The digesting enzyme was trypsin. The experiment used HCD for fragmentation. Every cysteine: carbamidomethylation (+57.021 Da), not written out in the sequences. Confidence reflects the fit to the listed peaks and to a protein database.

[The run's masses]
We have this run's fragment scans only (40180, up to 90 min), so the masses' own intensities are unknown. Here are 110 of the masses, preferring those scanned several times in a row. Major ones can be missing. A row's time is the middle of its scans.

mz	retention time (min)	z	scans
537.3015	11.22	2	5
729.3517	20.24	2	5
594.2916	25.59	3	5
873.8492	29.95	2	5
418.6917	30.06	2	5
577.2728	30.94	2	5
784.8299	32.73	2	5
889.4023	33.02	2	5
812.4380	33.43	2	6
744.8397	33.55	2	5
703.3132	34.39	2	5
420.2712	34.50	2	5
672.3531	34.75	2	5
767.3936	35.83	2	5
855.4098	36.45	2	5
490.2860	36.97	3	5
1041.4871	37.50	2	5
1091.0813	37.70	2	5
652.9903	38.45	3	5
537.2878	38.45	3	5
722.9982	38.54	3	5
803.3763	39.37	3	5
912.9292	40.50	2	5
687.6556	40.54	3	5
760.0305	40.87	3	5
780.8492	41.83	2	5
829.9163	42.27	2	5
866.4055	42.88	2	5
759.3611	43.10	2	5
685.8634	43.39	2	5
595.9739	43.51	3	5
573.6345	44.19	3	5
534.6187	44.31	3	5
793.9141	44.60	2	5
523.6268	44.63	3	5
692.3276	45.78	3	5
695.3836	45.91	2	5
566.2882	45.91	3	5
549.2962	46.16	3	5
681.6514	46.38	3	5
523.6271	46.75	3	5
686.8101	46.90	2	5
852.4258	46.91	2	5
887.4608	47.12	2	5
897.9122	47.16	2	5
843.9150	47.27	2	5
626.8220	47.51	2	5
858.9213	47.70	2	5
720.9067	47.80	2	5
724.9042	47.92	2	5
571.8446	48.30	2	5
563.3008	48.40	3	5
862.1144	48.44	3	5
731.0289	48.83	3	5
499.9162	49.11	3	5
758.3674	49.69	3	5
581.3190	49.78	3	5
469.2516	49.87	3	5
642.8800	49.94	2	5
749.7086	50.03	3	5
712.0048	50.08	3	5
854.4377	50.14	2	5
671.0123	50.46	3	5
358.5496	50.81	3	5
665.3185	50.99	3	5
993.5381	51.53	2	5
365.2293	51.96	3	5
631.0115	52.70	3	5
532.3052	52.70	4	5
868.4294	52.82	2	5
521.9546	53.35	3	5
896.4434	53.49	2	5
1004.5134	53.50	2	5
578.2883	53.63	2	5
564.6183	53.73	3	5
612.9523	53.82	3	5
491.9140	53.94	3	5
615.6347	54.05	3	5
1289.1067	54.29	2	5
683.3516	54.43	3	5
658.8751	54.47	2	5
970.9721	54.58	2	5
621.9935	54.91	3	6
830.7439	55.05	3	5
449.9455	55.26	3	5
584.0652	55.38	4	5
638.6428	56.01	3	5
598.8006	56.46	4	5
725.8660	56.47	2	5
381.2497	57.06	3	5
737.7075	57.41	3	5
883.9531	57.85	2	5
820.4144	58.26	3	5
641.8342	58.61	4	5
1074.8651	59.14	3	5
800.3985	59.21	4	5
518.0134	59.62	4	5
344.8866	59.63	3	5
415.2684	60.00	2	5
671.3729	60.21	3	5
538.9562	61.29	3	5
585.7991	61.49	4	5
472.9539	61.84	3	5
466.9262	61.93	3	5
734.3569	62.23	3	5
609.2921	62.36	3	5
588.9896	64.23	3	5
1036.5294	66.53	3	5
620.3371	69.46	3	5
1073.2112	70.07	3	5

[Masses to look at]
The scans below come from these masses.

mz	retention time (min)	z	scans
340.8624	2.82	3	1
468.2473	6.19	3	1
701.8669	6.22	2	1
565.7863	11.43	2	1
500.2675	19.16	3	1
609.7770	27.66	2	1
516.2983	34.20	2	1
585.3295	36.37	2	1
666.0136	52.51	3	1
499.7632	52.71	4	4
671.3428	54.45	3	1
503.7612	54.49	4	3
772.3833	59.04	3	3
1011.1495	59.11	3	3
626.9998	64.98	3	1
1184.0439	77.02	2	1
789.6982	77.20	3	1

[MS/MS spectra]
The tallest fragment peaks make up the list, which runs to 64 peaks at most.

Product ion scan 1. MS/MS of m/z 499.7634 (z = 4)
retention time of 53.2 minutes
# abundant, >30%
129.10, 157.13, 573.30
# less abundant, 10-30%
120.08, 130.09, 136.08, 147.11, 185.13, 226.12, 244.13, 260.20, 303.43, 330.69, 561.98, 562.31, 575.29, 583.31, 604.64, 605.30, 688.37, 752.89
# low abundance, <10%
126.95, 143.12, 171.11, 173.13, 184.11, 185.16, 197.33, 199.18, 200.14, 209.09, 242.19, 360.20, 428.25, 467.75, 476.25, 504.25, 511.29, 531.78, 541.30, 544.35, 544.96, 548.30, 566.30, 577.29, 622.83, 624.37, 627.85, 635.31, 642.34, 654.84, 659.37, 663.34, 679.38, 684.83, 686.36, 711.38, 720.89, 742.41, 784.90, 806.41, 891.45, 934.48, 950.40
Suggested sequence: AIDKM(+15.99)IVMGSKM(+15.99)DGNLLK (confidence 0.60); AIDKM(+15.99)IVM(+15.99)GSKMDGNLLK (confidence 0.35)
Fragment annotation (top candidate):
m/z 129.10: y1-H2O
m/z 130.09: y1-NH3
m/z 147.11: y1
m/z 157.13: a2
m/z 185.13: b2
m/z 242.19: y2-H2O
m/z 244.13: internal-DK
m/z 260.20: y2
m/z 428.25: b4
m/z 467.75: y8++
m/z 504.25: internal-IDKM(+15.99)
m/z 511.29: b5-CH4SO
m/z 544.35: y5
m/z 566.30: y15+++
m/z 573.30: y11-CH4SO++
m/z 575.29: b5
m/z 604.64: y16+++
m/z 605.30: y11++
m/z 622.83: y12-CH4SO++
m/z 624.37: b6-CH4SO
m/z 642.34: y17+++
m/z 654.84: y12++
m/z 659.37: y6
m/z 679.38: y13-CH4SO++
m/z 688.37: b6
m/z 711.38: y13++
m/z 742.41: y7-CH4SO
m/z 752.89: y14-CH4SO++
m/z 784.90: y14++
m/z 806.41: y7

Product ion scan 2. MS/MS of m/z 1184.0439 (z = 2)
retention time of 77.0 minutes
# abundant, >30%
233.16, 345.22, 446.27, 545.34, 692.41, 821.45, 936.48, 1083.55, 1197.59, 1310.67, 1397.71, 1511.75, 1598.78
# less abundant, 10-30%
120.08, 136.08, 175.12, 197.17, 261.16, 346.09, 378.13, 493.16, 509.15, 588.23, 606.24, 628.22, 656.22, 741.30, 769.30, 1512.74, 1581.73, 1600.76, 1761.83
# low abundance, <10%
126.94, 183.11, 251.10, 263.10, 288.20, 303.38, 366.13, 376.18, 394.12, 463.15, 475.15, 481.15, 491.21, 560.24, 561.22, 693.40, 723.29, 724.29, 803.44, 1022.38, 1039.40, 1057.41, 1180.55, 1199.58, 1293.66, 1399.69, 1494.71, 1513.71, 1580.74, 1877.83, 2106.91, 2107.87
Suggested sequence: IFDDDYSNSLNFDEFVTGLR (confidence 0.99)
Fragment annotation:
m/z 120.08: imm F
m/z 136.08: imm Y
m/z 175.12: y1
m/z 233.16: a2
m/z 251.10: internal-YS
m/z 261.16: b2
m/z 263.10: internal-FD
m/z 288.20: y2
m/z 345.22: y3
m/z 346.09: internal-DDD
m/z 366.13: internal-DYS
m/z 376.18: b3
m/z 378.13: internal-FDD
m/z 394.12: internal-DDY
m/z 446.27: y4
m/z 491.21: b4
m/z 493.16: internal-FDDD
m/z 509.15: internal-DDDY
m/z 545.34: y5
m/z 588.23: b5-H2O
m/z 606.24: b5
m/z 692.41: y6
m/z 769.30: b6
m/z 803.44: y7-H2O
m/z 821.45: y7
m/z 936.48: y8
m/z 1039.40: b9-H2O
m/z 1057.41: b9
m/z 1083.55: y9
m/z 1180.55: y10-NH3
m/z 1197.59: y10
m/z 1310.67: y11
m/z 1397.71: y12
m/z 1494.71: y13-NH3
m/z 1511.75: y13
m/z 1581.73: y14-NH3
m/z 1598.78: y14
m/z 1761.83: y15
m/z 2106.91: y18

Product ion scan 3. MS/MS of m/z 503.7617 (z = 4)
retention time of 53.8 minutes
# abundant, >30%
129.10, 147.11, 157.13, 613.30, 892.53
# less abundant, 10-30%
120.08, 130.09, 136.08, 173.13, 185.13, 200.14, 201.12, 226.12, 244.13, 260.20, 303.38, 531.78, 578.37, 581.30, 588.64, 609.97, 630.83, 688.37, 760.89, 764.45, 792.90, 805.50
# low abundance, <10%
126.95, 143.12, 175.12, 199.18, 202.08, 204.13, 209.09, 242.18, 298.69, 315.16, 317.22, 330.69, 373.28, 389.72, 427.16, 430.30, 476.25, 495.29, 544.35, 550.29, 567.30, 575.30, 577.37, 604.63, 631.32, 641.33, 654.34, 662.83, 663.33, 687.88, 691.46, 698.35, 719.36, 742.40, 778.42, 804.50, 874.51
Suggested sequence: AIDKM(+15.99)IVM(+31.99)GSKMDGNLLK (confidence 0.80); AIDKM(+15.99)IVMGSKM(+31.99)DGNLLK (confidence 0.10)
Fragment annotation (top candidate):
m/z 129.10: y1-H2O
m/z 130.09: y1-NH3
m/z 147.11: y1
m/z 157.13: a2
m/z 185.13: b2
m/z 242.18: y2-H2O
m/z 260.20: y2
m/z 373.28: y3
m/z 531.78: y10++
m/z 544.35: y5
m/z 609.97: y16+++
m/z 613.30: y11++
m/z 662.83: y12++
m/z 688.37: b6
m/z 719.36: y13++
m/z 760.89: y14-CH4SO++
m/z 792.90: y14++

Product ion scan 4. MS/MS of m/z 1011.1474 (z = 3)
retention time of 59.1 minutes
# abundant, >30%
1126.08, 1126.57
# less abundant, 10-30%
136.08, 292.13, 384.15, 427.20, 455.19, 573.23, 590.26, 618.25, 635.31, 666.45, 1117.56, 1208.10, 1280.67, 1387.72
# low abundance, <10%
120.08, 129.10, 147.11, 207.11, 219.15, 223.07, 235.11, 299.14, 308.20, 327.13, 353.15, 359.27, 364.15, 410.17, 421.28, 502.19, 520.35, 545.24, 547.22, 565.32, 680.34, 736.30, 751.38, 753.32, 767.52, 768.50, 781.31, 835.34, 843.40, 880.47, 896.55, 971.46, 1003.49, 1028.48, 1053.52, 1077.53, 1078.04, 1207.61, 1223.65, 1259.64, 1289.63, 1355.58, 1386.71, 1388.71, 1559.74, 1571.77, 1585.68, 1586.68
Suggested sequence: AYGYYYPPQNKDYQGPDDETPPLLVK (confidence 0.99)
Fragment annotation:
m/z 129.10: y1-H2O
m/z 136.08: imm Y
m/z 147.11: y1
m/z 207.11: a2
m/z 235.11: b2
m/z 292.13: b3
m/z 308.20: internal-PPL
m/z 359.27: y3
m/z 384.15: internal-YGY
m/z 421.28: internal-PPLL
m/z 427.20: a4
m/z 455.19: b4
m/z 520.35: internal-PPLLV
m/z 547.22: internal-YGYY
m/z 590.26: a5
m/z 618.25: b5
m/z 666.45: y6
m/z 680.34: internal-PPQNKD
m/z 753.32: a6
m/z 767.52: y7
m/z 781.31: b6
m/z 896.55: y8
m/z 1077.53: y19++
m/z 1117.56: y20-NH3++
m/z 1126.08: y20++
m/z 1207.61: y21++
m/z 1223.65: y11
m/z 1280.67: y12
m/z 1571.77: y14

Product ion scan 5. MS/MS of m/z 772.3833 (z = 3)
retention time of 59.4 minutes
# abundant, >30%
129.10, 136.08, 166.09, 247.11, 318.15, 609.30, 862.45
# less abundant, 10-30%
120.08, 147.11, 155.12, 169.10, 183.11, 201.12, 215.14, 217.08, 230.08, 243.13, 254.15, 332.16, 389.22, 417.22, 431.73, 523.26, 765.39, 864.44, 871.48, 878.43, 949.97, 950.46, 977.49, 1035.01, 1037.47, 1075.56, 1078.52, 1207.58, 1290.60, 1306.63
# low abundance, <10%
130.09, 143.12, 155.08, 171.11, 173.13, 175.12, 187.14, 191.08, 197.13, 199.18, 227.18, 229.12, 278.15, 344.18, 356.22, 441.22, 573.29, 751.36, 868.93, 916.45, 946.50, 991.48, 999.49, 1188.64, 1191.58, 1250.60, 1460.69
Suggested sequence: VM(+15.99)AVYDSVKDITDPGVPAYMK (confidence 0.99)
Fragment annotation:
m/z 129.10: y1-H2O
m/z 130.09: y1-NH3
m/z 136.08: imm Y
m/z 143.12: internal-AV-CO
m/z 147.11: y1
m/z 155.08: internal-PG
m/z 169.10: internal-PA
m/z 171.11: internal-AV
m/z 183.11: b2-CH4SO
m/z 187.14: internal-IT-CO
m/z 197.13: internal-VP
m/z 201.12: internal-DI-CO
m/z 215.14: internal-IT
m/z 217.08: internal-TD
m/z 229.12: internal-DI
m/z 247.11: b2
m/z 254.15: b3-CH4SO
m/z 278.15: y2
m/z 318.15: b3
m/z 332.16: internal-PAY
m/z 389.22: a4
m/z 417.22: b4
m/z 431.73: y8++
m/z 441.22: y3
m/z 609.30: y5
m/z 765.39: y7
m/z 862.45: y8
m/z 949.97: y17++
m/z 977.49: y9
m/z 991.48: b9-H2O
m/z 999.49: y18++
m/z 1035.01: y19++
m/z 1078.52: y10
m/z 1306.63: y12

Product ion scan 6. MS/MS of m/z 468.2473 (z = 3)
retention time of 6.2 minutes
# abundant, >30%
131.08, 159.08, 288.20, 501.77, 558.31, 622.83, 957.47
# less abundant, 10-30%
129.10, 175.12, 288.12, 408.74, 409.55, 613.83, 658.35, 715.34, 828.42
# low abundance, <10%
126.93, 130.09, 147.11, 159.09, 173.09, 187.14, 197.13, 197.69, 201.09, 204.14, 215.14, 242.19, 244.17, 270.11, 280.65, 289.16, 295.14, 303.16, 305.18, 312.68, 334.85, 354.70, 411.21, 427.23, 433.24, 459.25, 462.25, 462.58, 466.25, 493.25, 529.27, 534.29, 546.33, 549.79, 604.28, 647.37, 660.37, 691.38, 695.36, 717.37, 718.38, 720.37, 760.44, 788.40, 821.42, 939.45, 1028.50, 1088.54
Suggested sequence: SAEIADRKEDLR (confidence 0.99)
Fragment annotation:
m/z 131.08: a2
m/z 159.08: b2
m/z 173.09: internal-AE-CO
m/z 175.12: y1
m/z 201.09: internal-AE
m/z 270.11: b3-H2O
m/z 288.12: b3
m/z 288.20: y2
m/z 408.74: y6++
m/z 427.23: b8-H2O++
m/z 462.25: precursor-H2O+++
m/z 462.58: precursor-H2O+++ 13C
m/z 466.25: y7++
m/z 493.25: y8-NH3++
m/z 501.77: y8++
m/z 529.27: internal-DRKE
m/z 549.79: y9-NH3++
m/z 558.31: y9++
m/z 613.83: y10-H2O++
m/z 622.83: y10++
m/z 658.35: y11++
m/z 660.37: y5

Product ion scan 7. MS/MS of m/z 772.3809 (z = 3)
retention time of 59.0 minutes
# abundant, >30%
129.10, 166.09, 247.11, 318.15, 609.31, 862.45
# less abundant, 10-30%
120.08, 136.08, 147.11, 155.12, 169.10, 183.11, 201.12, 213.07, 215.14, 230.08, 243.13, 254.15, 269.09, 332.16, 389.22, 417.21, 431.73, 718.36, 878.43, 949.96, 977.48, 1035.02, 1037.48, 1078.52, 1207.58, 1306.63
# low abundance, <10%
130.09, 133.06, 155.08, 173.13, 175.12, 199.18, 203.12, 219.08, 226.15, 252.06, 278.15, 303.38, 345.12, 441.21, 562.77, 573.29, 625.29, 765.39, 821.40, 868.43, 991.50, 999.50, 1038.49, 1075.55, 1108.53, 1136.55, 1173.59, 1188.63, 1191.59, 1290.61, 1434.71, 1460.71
Same precursor as scan 5 and at about the same time. Shared peaks include scan 5's y8, y8++, y9, y10, y12, y17++, y18++ and y19++.
Suggested sequence: VM(+15.99)AVYDSVKDITDPGVPAYMK (confidence 0.99)
Fragment annotation:
m/z 129.10: y1-H2O
m/z 130.09: y1-NH3
m/z 136.08: imm Y
m/z 147.11: y1
m/z 155.08: internal-PG
m/z 169.10: internal-PA
m/z 183.11: b2-CH4SO
m/z 215.14: internal-IT
m/z 219.08: internal-M(+15.99)A
m/z 247.11: b2
m/z 254.15: b3-CH4SO
m/z 278.15: y2
m/z 318.15: b3
m/z 332.16: internal-PAY
m/z 389.22: a4
m/z 417.21: b4
m/z 431.73: y8++
m/z 441.21: y3
m/z 562.77: b10++
m/z 609.31: y5
m/z 765.39: y7
m/z 862.45: y8
m/z 868.43: y16++
m/z 949.96: y17++
m/z 977.48: y9
m/z 991.50: b9-H2O
m/z 999.50: y18++
m/z 1035.02: y19++
m/z 1078.52: y10
m/z 1108.53: y20++
m/z 1173.59: y11-H2O
m/z 1306.63: y12
m/z 1434.71: y13

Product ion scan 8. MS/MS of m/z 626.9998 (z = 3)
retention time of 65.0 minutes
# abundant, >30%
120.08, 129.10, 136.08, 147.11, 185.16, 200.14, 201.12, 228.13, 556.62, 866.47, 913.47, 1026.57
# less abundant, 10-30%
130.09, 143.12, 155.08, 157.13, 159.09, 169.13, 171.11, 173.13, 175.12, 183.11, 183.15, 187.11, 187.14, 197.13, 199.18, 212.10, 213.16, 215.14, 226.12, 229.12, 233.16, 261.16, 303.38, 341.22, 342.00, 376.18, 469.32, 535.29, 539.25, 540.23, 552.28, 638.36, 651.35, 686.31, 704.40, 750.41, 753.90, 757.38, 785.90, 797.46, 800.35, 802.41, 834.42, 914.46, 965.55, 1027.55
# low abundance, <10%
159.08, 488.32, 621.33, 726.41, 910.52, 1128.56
Suggested sequence: KNPQAVLDVLNFYDGGK as its M+1 isotope (confidence 0.99)
Fragment annotation:
m/z 120.08: imm F
m/z 129.10: y1-H2O
m/z 130.09: y1-NH3
m/z 136.08: imm Y
m/z 147.11: y1
m/z 187.11: y2-NH3
m/z 226.12: b2-NH3
m/z 261.16: y3
m/z 376.18: y4
m/z 539.25: y5
m/z 621.33: b6-NH3
m/z 638.36: b6
m/z 686.31: y6
m/z 800.35: y7
m/z 866.47: b8

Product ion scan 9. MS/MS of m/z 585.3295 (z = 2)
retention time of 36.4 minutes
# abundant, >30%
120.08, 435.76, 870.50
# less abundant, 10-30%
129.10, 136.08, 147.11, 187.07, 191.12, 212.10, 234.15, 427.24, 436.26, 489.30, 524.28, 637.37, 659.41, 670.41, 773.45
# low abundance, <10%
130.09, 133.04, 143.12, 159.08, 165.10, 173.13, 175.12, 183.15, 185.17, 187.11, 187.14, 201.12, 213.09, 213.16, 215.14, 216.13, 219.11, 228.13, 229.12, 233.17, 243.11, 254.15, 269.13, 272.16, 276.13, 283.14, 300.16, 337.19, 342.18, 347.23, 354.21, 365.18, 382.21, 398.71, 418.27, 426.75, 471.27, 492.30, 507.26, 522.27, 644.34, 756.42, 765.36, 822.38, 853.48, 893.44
Suggested sequence: ADIPNGLAAISK (confidence 0.50); ADIPNGLAALSK (confidence 0.50)
Fragment annotation (top candidate):
m/z 129.10: y1-H2O
m/z 130.09: y1-NH3
m/z 147.11: y1
m/z 159.08: a2
m/z 173.13: internal-IS-CO
m/z 187.07: b2
m/z 201.12: internal-IS
m/z 212.10: internal-PN
m/z 216.13: y2-H2O
m/z 229.12: internal-DI
m/z 234.15: y2
m/z 269.13: internal-PNG
m/z 272.16: a3
m/z 300.16: b3
m/z 347.23: y3
m/z 382.21: internal-IPNG
m/z 418.27: y4
m/z 426.75: y9-H2O++
m/z 427.24: y9-NH3++
m/z 435.76: y9++
m/z 489.30: y5
m/z 492.30: y10++
m/z 524.28: internal-PNGLAA
m/z 659.41: y7
m/z 756.42: y8-NH3
m/z 773.45: y8
m/z 853.48: y9-NH3
m/z 870.50: y9

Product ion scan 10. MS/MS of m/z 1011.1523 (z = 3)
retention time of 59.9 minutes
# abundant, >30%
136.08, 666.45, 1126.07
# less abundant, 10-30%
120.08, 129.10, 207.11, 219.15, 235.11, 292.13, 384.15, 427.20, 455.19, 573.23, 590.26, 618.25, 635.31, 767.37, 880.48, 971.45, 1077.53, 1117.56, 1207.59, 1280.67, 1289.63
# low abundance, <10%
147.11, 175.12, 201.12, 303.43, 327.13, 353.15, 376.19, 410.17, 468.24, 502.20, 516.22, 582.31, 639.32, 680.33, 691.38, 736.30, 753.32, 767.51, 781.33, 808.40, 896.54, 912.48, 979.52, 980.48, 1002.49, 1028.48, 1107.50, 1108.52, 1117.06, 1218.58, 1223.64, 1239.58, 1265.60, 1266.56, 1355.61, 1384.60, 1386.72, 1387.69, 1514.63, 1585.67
The same precursor as scan 4. Shared peaks include that scan's y6, y7, y8, y11, y12, y19++, y20++ and y21++.
Suggested sequence: AYGYYYPPQNKDYQGPDDETPPLLVK (confidence 0.90)
Fragment annotation:
m/z 129.10: y1-H2O
m/z 136.08: imm Y
m/z 147.11: y1
m/z 207.11: a2
m/z 235.11: b2
m/z 292.13: b3
m/z 327.13: internal-YY
m/z 384.15: internal-YGY
m/z 427.20: a4
m/z 455.19: b4
m/z 590.26: a5
m/z 618.25: b5
m/z 666.45: y6
m/z 680.33: internal-PPQNKD
m/z 753.32: a6
m/z 767.51: y7
m/z 781.33: b6
m/z 896.54: y8
m/z 1077.53: y19++
m/z 1117.06: y20-H2O++
m/z 1117.56: y20-NH3++
m/z 1126.07: y20++
m/z 1207.59: y21++
m/z 1223.64: y11
m/z 1280.67: y12
m/z 1384.60: b24-H2O++

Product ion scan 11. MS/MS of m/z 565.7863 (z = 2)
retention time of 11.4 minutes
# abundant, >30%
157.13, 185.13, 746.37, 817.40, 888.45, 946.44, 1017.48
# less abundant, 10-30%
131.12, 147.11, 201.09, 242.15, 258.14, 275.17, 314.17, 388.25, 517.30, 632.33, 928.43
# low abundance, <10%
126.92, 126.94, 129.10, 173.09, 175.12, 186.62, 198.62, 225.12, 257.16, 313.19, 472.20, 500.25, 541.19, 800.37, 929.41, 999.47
Suggested sequence: IAEANDELQK (confidence 0.99)
Fragment annotation:
m/z 129.10: y1-H2O
m/z 147.11: y1
m/z 157.13: a2
m/z 173.09: internal-AE-CO
m/z 185.13: b2
m/z 201.09: internal-AE
m/z 242.15: internal-LQ
m/z 257.16: y2-H2O
m/z 258.14: y2-NH3
m/z 275.17: y2
m/z 314.17: b3
m/z 388.25: y3
m/z 517.30: y4
m/z 632.33: y5
m/z 746.37: y6
m/z 800.37: y7-NH3
m/z 817.40: y7
m/z 928.43: y8-H2O
m/z 929.41: y8-NH3
m/z 946.44: y8
m/z 999.47: y9-H2O
m/z 1017.48: y9

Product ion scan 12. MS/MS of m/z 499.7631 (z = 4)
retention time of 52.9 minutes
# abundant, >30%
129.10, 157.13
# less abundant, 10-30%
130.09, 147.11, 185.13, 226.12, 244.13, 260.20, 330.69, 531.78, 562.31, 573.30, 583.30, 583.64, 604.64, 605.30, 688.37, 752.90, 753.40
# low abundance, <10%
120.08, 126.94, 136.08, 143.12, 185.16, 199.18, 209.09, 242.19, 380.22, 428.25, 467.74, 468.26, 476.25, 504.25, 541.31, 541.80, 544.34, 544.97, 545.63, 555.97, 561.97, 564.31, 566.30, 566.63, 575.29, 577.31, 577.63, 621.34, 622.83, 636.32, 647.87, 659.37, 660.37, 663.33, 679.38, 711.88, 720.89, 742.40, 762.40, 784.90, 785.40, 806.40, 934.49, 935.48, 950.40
Suggested sequence: AIDKM(+15.99)IVM(+15.99)GSKMDGNLLK (confidence 0.85); AIDKM(+15.99)IVMGSKM(+15.99)DGNLLK (confidence 0.10)
Fragment annotation (top candidate):
m/z 129.10: y1-H2O
m/z 130.09: y1-NH3
m/z 147.11: y1
m/z 157.13: a2
m/z 185.13: b2
m/z 242.19: y2-H2O
m/z 244.13: internal-DK
m/z 260.20: y2
m/z 428.25: b4
m/z 467.74: b8++
m/z 504.25: internal-IDKM(+15.99)
m/z 531.78: y10++
m/z 544.34: y5
m/z 566.30: y15+++
m/z 566.63: y15+++ 13C
m/z 573.30: y11-CH4SO++
m/z 575.29: b5
m/z 604.64: y16+++
m/z 605.30: y11++
m/z 659.37: y6
m/z 660.37: a6
m/z 688.37: b6
m/z 752.90: y14-CH4SO++
m/z 753.40: y14-CH4SO++ 13C
m/z 784.90: y14++
m/z 785.40: y14++ 13C
m/z 934.49: b8

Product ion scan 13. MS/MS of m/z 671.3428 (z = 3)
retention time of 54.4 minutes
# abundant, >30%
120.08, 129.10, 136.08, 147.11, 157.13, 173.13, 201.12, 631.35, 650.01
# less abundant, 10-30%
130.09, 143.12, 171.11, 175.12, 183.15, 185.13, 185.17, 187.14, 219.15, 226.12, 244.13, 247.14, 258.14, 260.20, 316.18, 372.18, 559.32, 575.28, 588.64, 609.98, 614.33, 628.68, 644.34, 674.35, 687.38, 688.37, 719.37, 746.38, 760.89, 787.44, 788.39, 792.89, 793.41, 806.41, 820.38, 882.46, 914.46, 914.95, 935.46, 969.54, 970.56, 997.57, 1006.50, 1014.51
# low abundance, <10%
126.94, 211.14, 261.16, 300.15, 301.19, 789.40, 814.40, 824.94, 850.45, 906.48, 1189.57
Suggested sequence: AIDKM(+15.99)IVMGSKM(+31.99)DGNLLK (confidence 0.45); AIDKM(+15.99)IVM(+31.99)GSKMDGNLLK (confidence 0.45)
Fragment annotation (top candidate):
m/z 129.10: y1-H2O
m/z 130.09: y1-NH3
m/z 147.11: y1
m/z 157.13: a2
m/z 185.13: b2
m/z 187.14: y3++
m/z 260.20: y2
m/z 300.15: b3
m/z 575.28: b5
m/z 650.01: precursor-CH4SO+++
m/z 688.37: b6
m/z 719.37: y13++
m/z 760.89: y14-CH4SO++
m/z 787.44: b7
m/z 792.89: y14++
m/z 820.38: b15++
m/z 882.46: y16-CH4SO++
m/z 914.46: y16++

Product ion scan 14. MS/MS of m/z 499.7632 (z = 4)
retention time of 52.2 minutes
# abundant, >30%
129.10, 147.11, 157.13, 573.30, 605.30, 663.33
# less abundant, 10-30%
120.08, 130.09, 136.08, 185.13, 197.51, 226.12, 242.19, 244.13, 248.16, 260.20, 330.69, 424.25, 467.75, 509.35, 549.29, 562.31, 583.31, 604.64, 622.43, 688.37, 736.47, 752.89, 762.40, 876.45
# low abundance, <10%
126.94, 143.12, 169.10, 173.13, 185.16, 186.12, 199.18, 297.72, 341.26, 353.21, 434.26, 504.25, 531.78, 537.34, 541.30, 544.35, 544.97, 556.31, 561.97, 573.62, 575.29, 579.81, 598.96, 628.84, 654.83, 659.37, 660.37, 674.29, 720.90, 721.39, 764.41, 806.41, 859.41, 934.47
The same precursor as scan 12. Shared peaks include that scan's b8++, y1, y2, y5, y6, y10++, y11++ and y16+++.
Suggested sequence: AIDKM(+15.99)IVM(+15.99)GSKMDGNLLK (confidence 0.70); AIDKM(+15.99)IVMGSKM(+15.99)DGNLLK (confidence 0.25)
Fragment annotation (top candidate):
m/z 129.10: y1-H2O
m/z 130.09: y1-NH3
m/z 147.11: y1
m/z 157.13: a2
m/z 185.13: b2
m/z 242.19: y2-H2O
m/z 260.20: y2
m/z 467.75: b8++
m/z 504.25: internal-IDKM(+15.99)
m/z 531.78: y10++
m/z 544.35: y5
m/z 573.30: y11-CH4SO++
m/z 575.29: b5
m/z 604.64: y16+++
m/z 605.30: y11++
m/z 654.83: y12++
m/z 659.37: y6
m/z 688.37: b6
m/z 934.47: b8

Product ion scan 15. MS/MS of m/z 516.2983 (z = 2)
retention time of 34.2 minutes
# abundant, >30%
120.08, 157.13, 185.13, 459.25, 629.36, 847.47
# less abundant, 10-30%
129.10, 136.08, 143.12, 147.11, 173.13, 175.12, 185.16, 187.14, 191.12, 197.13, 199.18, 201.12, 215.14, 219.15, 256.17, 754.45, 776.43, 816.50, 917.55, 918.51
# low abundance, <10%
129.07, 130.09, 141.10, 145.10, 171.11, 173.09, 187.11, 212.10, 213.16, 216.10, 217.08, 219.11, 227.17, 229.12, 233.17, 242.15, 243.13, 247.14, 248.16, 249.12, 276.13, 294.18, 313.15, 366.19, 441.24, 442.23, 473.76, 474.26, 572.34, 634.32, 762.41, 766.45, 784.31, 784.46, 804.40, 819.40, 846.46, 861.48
Suggested sequence: LAAFGIPNTK (confidence 0.99)
Fragment annotation:
m/z 120.08: imm F
m/z 129.10: y1-H2O
m/z 130.09: y1-NH3
m/z 143.12: internal-GI-CO
m/z 147.11: y1
m/z 157.13: a2
m/z 171.11: internal-GI
m/z 185.13: b2
m/z 191.12: internal-AF-CO
m/z 212.10: internal-PN
m/z 216.10: internal-NT
m/z 219.11: internal-AF
m/z 248.16: y2
m/z 256.17: b3
m/z 276.13: internal-AFG
m/z 313.15: internal-PNT
m/z 441.24: y4-H2O
m/z 442.23: y4-NH3
m/z 459.25: y4
m/z 572.34: y5
m/z 629.36: y6
m/z 776.43: y7
m/z 847.47: y8

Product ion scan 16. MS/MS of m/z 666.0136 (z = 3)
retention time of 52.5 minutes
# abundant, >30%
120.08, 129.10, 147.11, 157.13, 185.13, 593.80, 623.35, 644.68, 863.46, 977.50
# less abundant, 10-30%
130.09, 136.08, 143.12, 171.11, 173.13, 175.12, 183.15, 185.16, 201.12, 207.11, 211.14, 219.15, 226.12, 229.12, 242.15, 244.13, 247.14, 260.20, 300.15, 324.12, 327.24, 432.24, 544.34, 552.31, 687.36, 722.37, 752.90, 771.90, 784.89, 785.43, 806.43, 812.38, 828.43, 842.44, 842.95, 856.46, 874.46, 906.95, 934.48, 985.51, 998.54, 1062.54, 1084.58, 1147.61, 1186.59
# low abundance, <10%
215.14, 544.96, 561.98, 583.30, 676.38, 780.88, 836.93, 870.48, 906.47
Same neutral mass as scan 12, in a different charge state and at about the same time. A modification may sit on another residue here, which would move the fragments between the two sites. Recurring here: scan 12's b2, y1, y2, y5 and y14++.
Suggested sequence: AIDKMIVM(+15.99)GSKM(+15.99)DGNLLK (confidence 0.60); AIDKM(+15.99)IVM(+15.99)GSKMDGNLLK (confidence 0.15); AIDKM(+15.99)IVMGSKM(+15.99)DGNLLK (confidence 0.10)
Fragment annotation (top candidate):
m/z 129.10: y1-H2O
m/z 130.09: y1-NH3
m/z 147.11: y1
m/z 157.13: a2
m/z 185.13: b2
m/z 260.20: y2
m/z 300.15: b3
m/z 544.34: y5
m/z 644.68: precursor-CH4SO+++
m/z 752.90: y14-CH4SO++
m/z 784.89: y14++
m/z 812.38: b15++
m/z 874.46: y16-CH4SO++
m/z 906.47: y16++
m/z 1062.54: b10

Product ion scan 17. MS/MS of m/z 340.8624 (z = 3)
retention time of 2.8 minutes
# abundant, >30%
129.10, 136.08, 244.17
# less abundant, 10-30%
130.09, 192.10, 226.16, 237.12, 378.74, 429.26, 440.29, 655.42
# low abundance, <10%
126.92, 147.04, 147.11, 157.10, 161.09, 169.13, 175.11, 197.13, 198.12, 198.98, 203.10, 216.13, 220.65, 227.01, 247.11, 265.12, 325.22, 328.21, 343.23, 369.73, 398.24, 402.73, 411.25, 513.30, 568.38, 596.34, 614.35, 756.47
Suggested sequence: YTTSKPVPK (confidence 0.99)
Fragment annotation:
m/z 129.10: y1-H2O
m/z 130.09: y1-NH3
m/z 136.08: imm Y
m/z 147.11: y1
m/z 169.13: internal-PV-CO
m/z 175.11: internal-TT-CO
m/z 197.13: internal-PV
m/z 198.12: internal-SK-H2O
m/z 203.10: internal-TT
m/z 216.13: internal-SK
m/z 220.65: y4++
m/z 226.16: y2-H2O
m/z 237.12: a2
m/z 244.17: y2
m/z 247.11: b2-H2O
m/z 265.12: b2
m/z 325.22: y3-H2O
m/z 328.21: y6++
m/z 343.23: y3
m/z 369.73: y7-H2O++
m/z 378.74: y7++
m/z 429.26: y8++
m/z 440.29: y4
m/z 568.38: y5
m/z 655.42: y6
m/z 756.47: y7

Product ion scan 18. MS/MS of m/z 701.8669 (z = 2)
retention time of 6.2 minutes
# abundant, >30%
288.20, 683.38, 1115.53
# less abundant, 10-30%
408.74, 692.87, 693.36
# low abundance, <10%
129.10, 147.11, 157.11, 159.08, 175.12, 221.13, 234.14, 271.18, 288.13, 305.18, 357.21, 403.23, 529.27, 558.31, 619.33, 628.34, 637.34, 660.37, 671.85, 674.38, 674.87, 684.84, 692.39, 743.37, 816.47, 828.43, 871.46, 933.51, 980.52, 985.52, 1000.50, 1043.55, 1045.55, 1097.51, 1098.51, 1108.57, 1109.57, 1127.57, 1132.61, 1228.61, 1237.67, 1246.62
The same neutral mass as scan 6, at another charge and at about the same time. The peaks in common include that scan's b2, y1, y2, y5, y6++ and y9++.
Suggested sequence: SAEIADRKEDLR (confidence 0.99)
Fragment annotation:
m/z 157.11: y1-H2O
m/z 159.08: b2
m/z 175.12: y1
m/z 271.18: y2-NH3
m/z 288.20: y2
m/z 403.23: y3
m/z 408.74: y6++
m/z 529.27: internal-DRKE
m/z 558.31: y9++
m/z 660.37: y5
m/z 693.36: precursor-NH3++
m/z 743.37: b7
m/z 816.47: y6
m/z 871.46: b8
m/z 1000.50: b9
m/z 1097.51: b10-H2O
m/z 1098.51: b10-NH3
m/z 1115.53: b10
m/z 1228.61: b11

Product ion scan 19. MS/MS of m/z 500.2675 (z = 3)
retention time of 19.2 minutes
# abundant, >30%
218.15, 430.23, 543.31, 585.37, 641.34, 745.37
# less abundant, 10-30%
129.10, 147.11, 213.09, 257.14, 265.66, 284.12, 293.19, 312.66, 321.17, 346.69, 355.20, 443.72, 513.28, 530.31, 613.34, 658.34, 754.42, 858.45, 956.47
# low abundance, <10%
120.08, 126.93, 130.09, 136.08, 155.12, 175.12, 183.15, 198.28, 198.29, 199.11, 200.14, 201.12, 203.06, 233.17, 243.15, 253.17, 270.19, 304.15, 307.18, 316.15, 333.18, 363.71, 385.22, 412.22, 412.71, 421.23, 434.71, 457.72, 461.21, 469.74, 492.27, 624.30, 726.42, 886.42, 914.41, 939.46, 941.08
Suggested sequence: IRDQQLSDIPDAK (confidence 0.99)
Fragment annotation:
m/z 129.10: y1-H2O
m/z 130.09: y1-NH3
m/z 147.11: y1
m/z 200.14: y2-H2O
m/z 201.12: y2-NH3
m/z 203.06: internal-SD
m/z 213.09: internal-PD
m/z 218.15: y2
m/z 253.17: b2-NH3
m/z 257.14: b4++
m/z 270.19: b2
m/z 284.12: internal-PDA
m/z 312.66: b5-NH3++
m/z 316.15: y3-NH3
m/z 321.17: b5++
m/z 333.18: y3
m/z 385.22: b3
m/z 412.22: y4-H2O
m/z 412.71: b7-NH3++
m/z 421.23: b7++
m/z 430.23: y4
m/z 469.74: b8-H2O++
m/z 513.28: b4
m/z 543.31: y5
m/z 613.34: a5
m/z 624.30: b5-NH3
m/z 641.34: b5
m/z 658.34: y6
m/z 745.37: y7
m/z 754.42: b6
m/z 858.45: y8
m/z 939.46: b8-NH3
m/z 956.47: b8

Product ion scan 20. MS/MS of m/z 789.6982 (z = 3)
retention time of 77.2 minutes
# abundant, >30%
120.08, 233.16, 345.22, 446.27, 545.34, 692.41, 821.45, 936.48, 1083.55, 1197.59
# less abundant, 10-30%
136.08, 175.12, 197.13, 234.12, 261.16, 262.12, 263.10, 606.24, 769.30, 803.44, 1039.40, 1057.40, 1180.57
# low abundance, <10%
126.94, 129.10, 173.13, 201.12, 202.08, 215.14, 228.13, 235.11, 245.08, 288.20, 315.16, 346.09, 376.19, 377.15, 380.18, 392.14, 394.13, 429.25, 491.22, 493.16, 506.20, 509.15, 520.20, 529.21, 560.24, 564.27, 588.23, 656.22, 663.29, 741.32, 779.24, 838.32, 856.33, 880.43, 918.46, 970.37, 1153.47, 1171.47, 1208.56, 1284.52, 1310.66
The same neutral mass as scan 2, at another charge and at about the same time. Recurring here: that scan's y4, y5, y6, y7, y8, y9, y10 and y11.
Suggested sequence: IFDDDYSNSLNFDEFVTGLR (confidence 0.99)
Fragment annotation:
m/z 120.08: imm F
m/z 136.08: imm Y
m/z 173.13: internal-SL-CO
m/z 175.12: y1
m/z 201.12: internal-SL
m/z 202.08: internal-SN
m/z 228.13: internal-LN
m/z 233.16: a2
m/z 234.12: internal-NF-CO
m/z 235.11: internal-FD-CO
m/z 245.08: internal-DE
m/z 261.16: b2
m/z 262.12: internal-NF
m/z 263.10: internal-FD
m/z 288.20: y2
m/z 315.16: internal-NSL
m/z 345.22: y3
m/z 346.09: internal-DDD
m/z 376.19: b3
m/z 377.15: internal-NFD
m/z 392.14: internal-FDE
m/z 394.13: internal-DDY
m/z 429.25: y4-NH3
m/z 446.27: y4
m/z 491.22: b4
m/z 493.16: internal-FDDD
m/z 509.15: internal-DDDY
m/z 545.34: y5
m/z 588.23: b5-H2O
m/z 606.24: b5
m/z 692.41: y6
m/z 769.30: b6
m/z 803.44: y7-H2O
m/z 821.45: y7
m/z 838.32: b7-H2O
m/z 856.33: b7
m/z 918.46: y8-H2O
m/z 936.48: y8
m/z 970.37: b8
m/z 1039.40: b9-H2O
m/z 1057.40: b9
m/z 1083.55: y9
m/z 1153.47: b10-NH3
m/z 1180.57: y10-NH3
m/z 1197.59: y10
m/z 1310.66: y11

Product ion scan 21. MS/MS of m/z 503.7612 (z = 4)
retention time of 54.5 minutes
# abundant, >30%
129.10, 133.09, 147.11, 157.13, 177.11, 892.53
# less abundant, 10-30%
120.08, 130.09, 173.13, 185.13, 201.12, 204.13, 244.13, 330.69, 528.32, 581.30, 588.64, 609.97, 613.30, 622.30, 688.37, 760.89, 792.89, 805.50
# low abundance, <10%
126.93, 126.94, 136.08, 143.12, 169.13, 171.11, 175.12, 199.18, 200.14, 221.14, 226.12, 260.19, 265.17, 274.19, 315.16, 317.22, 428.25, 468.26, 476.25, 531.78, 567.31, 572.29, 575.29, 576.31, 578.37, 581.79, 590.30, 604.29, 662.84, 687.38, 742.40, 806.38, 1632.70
Suggested sequence: AIDKM(+15.99)IVM(+31.99)GSKMDGNLLK (confidence 0.35)
Fragment annotation:
m/z 129.10: y1-H2O
m/z 130.09: y1-NH3
m/z 147.11: y1
m/z 157.13: a2
m/z 185.13: b2
m/z 260.19: y2
m/z 428.25: b4
m/z 531.78: y10++
m/z 575.29: b5
m/z 604.29: y11-H2O++
m/z 609.97: y16+++
m/z 613.30: y11++
m/z 662.84: y12++
m/z 688.37: b6
m/z 760.89: y14-CH4SO++
m/z 792.89: y14++

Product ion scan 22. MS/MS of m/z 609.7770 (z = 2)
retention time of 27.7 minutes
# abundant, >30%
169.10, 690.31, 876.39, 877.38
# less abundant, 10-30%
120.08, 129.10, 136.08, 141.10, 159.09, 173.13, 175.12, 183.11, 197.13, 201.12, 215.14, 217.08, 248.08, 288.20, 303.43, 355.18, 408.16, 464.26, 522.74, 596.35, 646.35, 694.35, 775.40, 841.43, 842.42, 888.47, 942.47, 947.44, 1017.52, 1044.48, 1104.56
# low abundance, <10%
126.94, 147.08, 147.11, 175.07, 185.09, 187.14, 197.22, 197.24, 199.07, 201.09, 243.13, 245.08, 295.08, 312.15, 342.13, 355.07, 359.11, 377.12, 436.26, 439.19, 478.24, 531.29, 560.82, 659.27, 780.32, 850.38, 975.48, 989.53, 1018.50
Suggested sequence: SSPAWPDEMAK (confidence 0.99)
Fragment annotation:
m/z 129.10: y1-H2O
m/z 147.08: a2
m/z 147.11: y1
m/z 159.09: imm W
m/z 175.07: b2
m/z 201.12: y2-NH3
m/z 342.13: internal-PDE
m/z 355.18: internal-PAW
m/z 478.24: y4
m/z 522.74: y9++
m/z 690.31: y6
m/z 876.39: y7
m/z 947.44: y8
m/z 1044.48: y9

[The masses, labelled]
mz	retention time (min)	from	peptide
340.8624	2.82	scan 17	YTTSKPVPK
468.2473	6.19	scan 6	SAEIADRKEDLR
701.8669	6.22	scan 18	SAEIADRKEDLR
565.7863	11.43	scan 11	IAEANDELQK
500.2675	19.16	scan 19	IRDQQLSDIPDAK
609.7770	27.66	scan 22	SSPAWPDEMAK
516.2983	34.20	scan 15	LAAFGIPNTK
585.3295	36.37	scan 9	ADIPNGLAAISK (I or L uncertain)
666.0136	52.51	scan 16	AIDKMIVM(+15.99)GSKM(+15.99)DGNLLK (site uncertain)
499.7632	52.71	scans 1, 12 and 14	AIDKM(+15.99)IVM(+15.99)GSKMDGNLLK (site uncertain)
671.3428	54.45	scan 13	AIDKM(+15.99)IVMGSKM(+31.99)DGNLLK (site uncertain)
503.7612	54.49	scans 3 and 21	AIDKM(+15.99)IVM(+31.99)GSKMDGNLLK (site uncertain)
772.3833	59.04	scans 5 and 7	VM(+15.99)AVYDSVKDITDPGVPAYMK
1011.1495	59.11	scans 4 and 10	AYGYYYPPQNKDYQGPDDETPPLLVK
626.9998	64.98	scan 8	KNPQAVLDVLNFYDGGK as its M+1 isotope
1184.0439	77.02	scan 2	IFDDDYSNSLNFDEFVTGLR
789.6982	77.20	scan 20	IFDDDYSNSLNFDEFVTGLR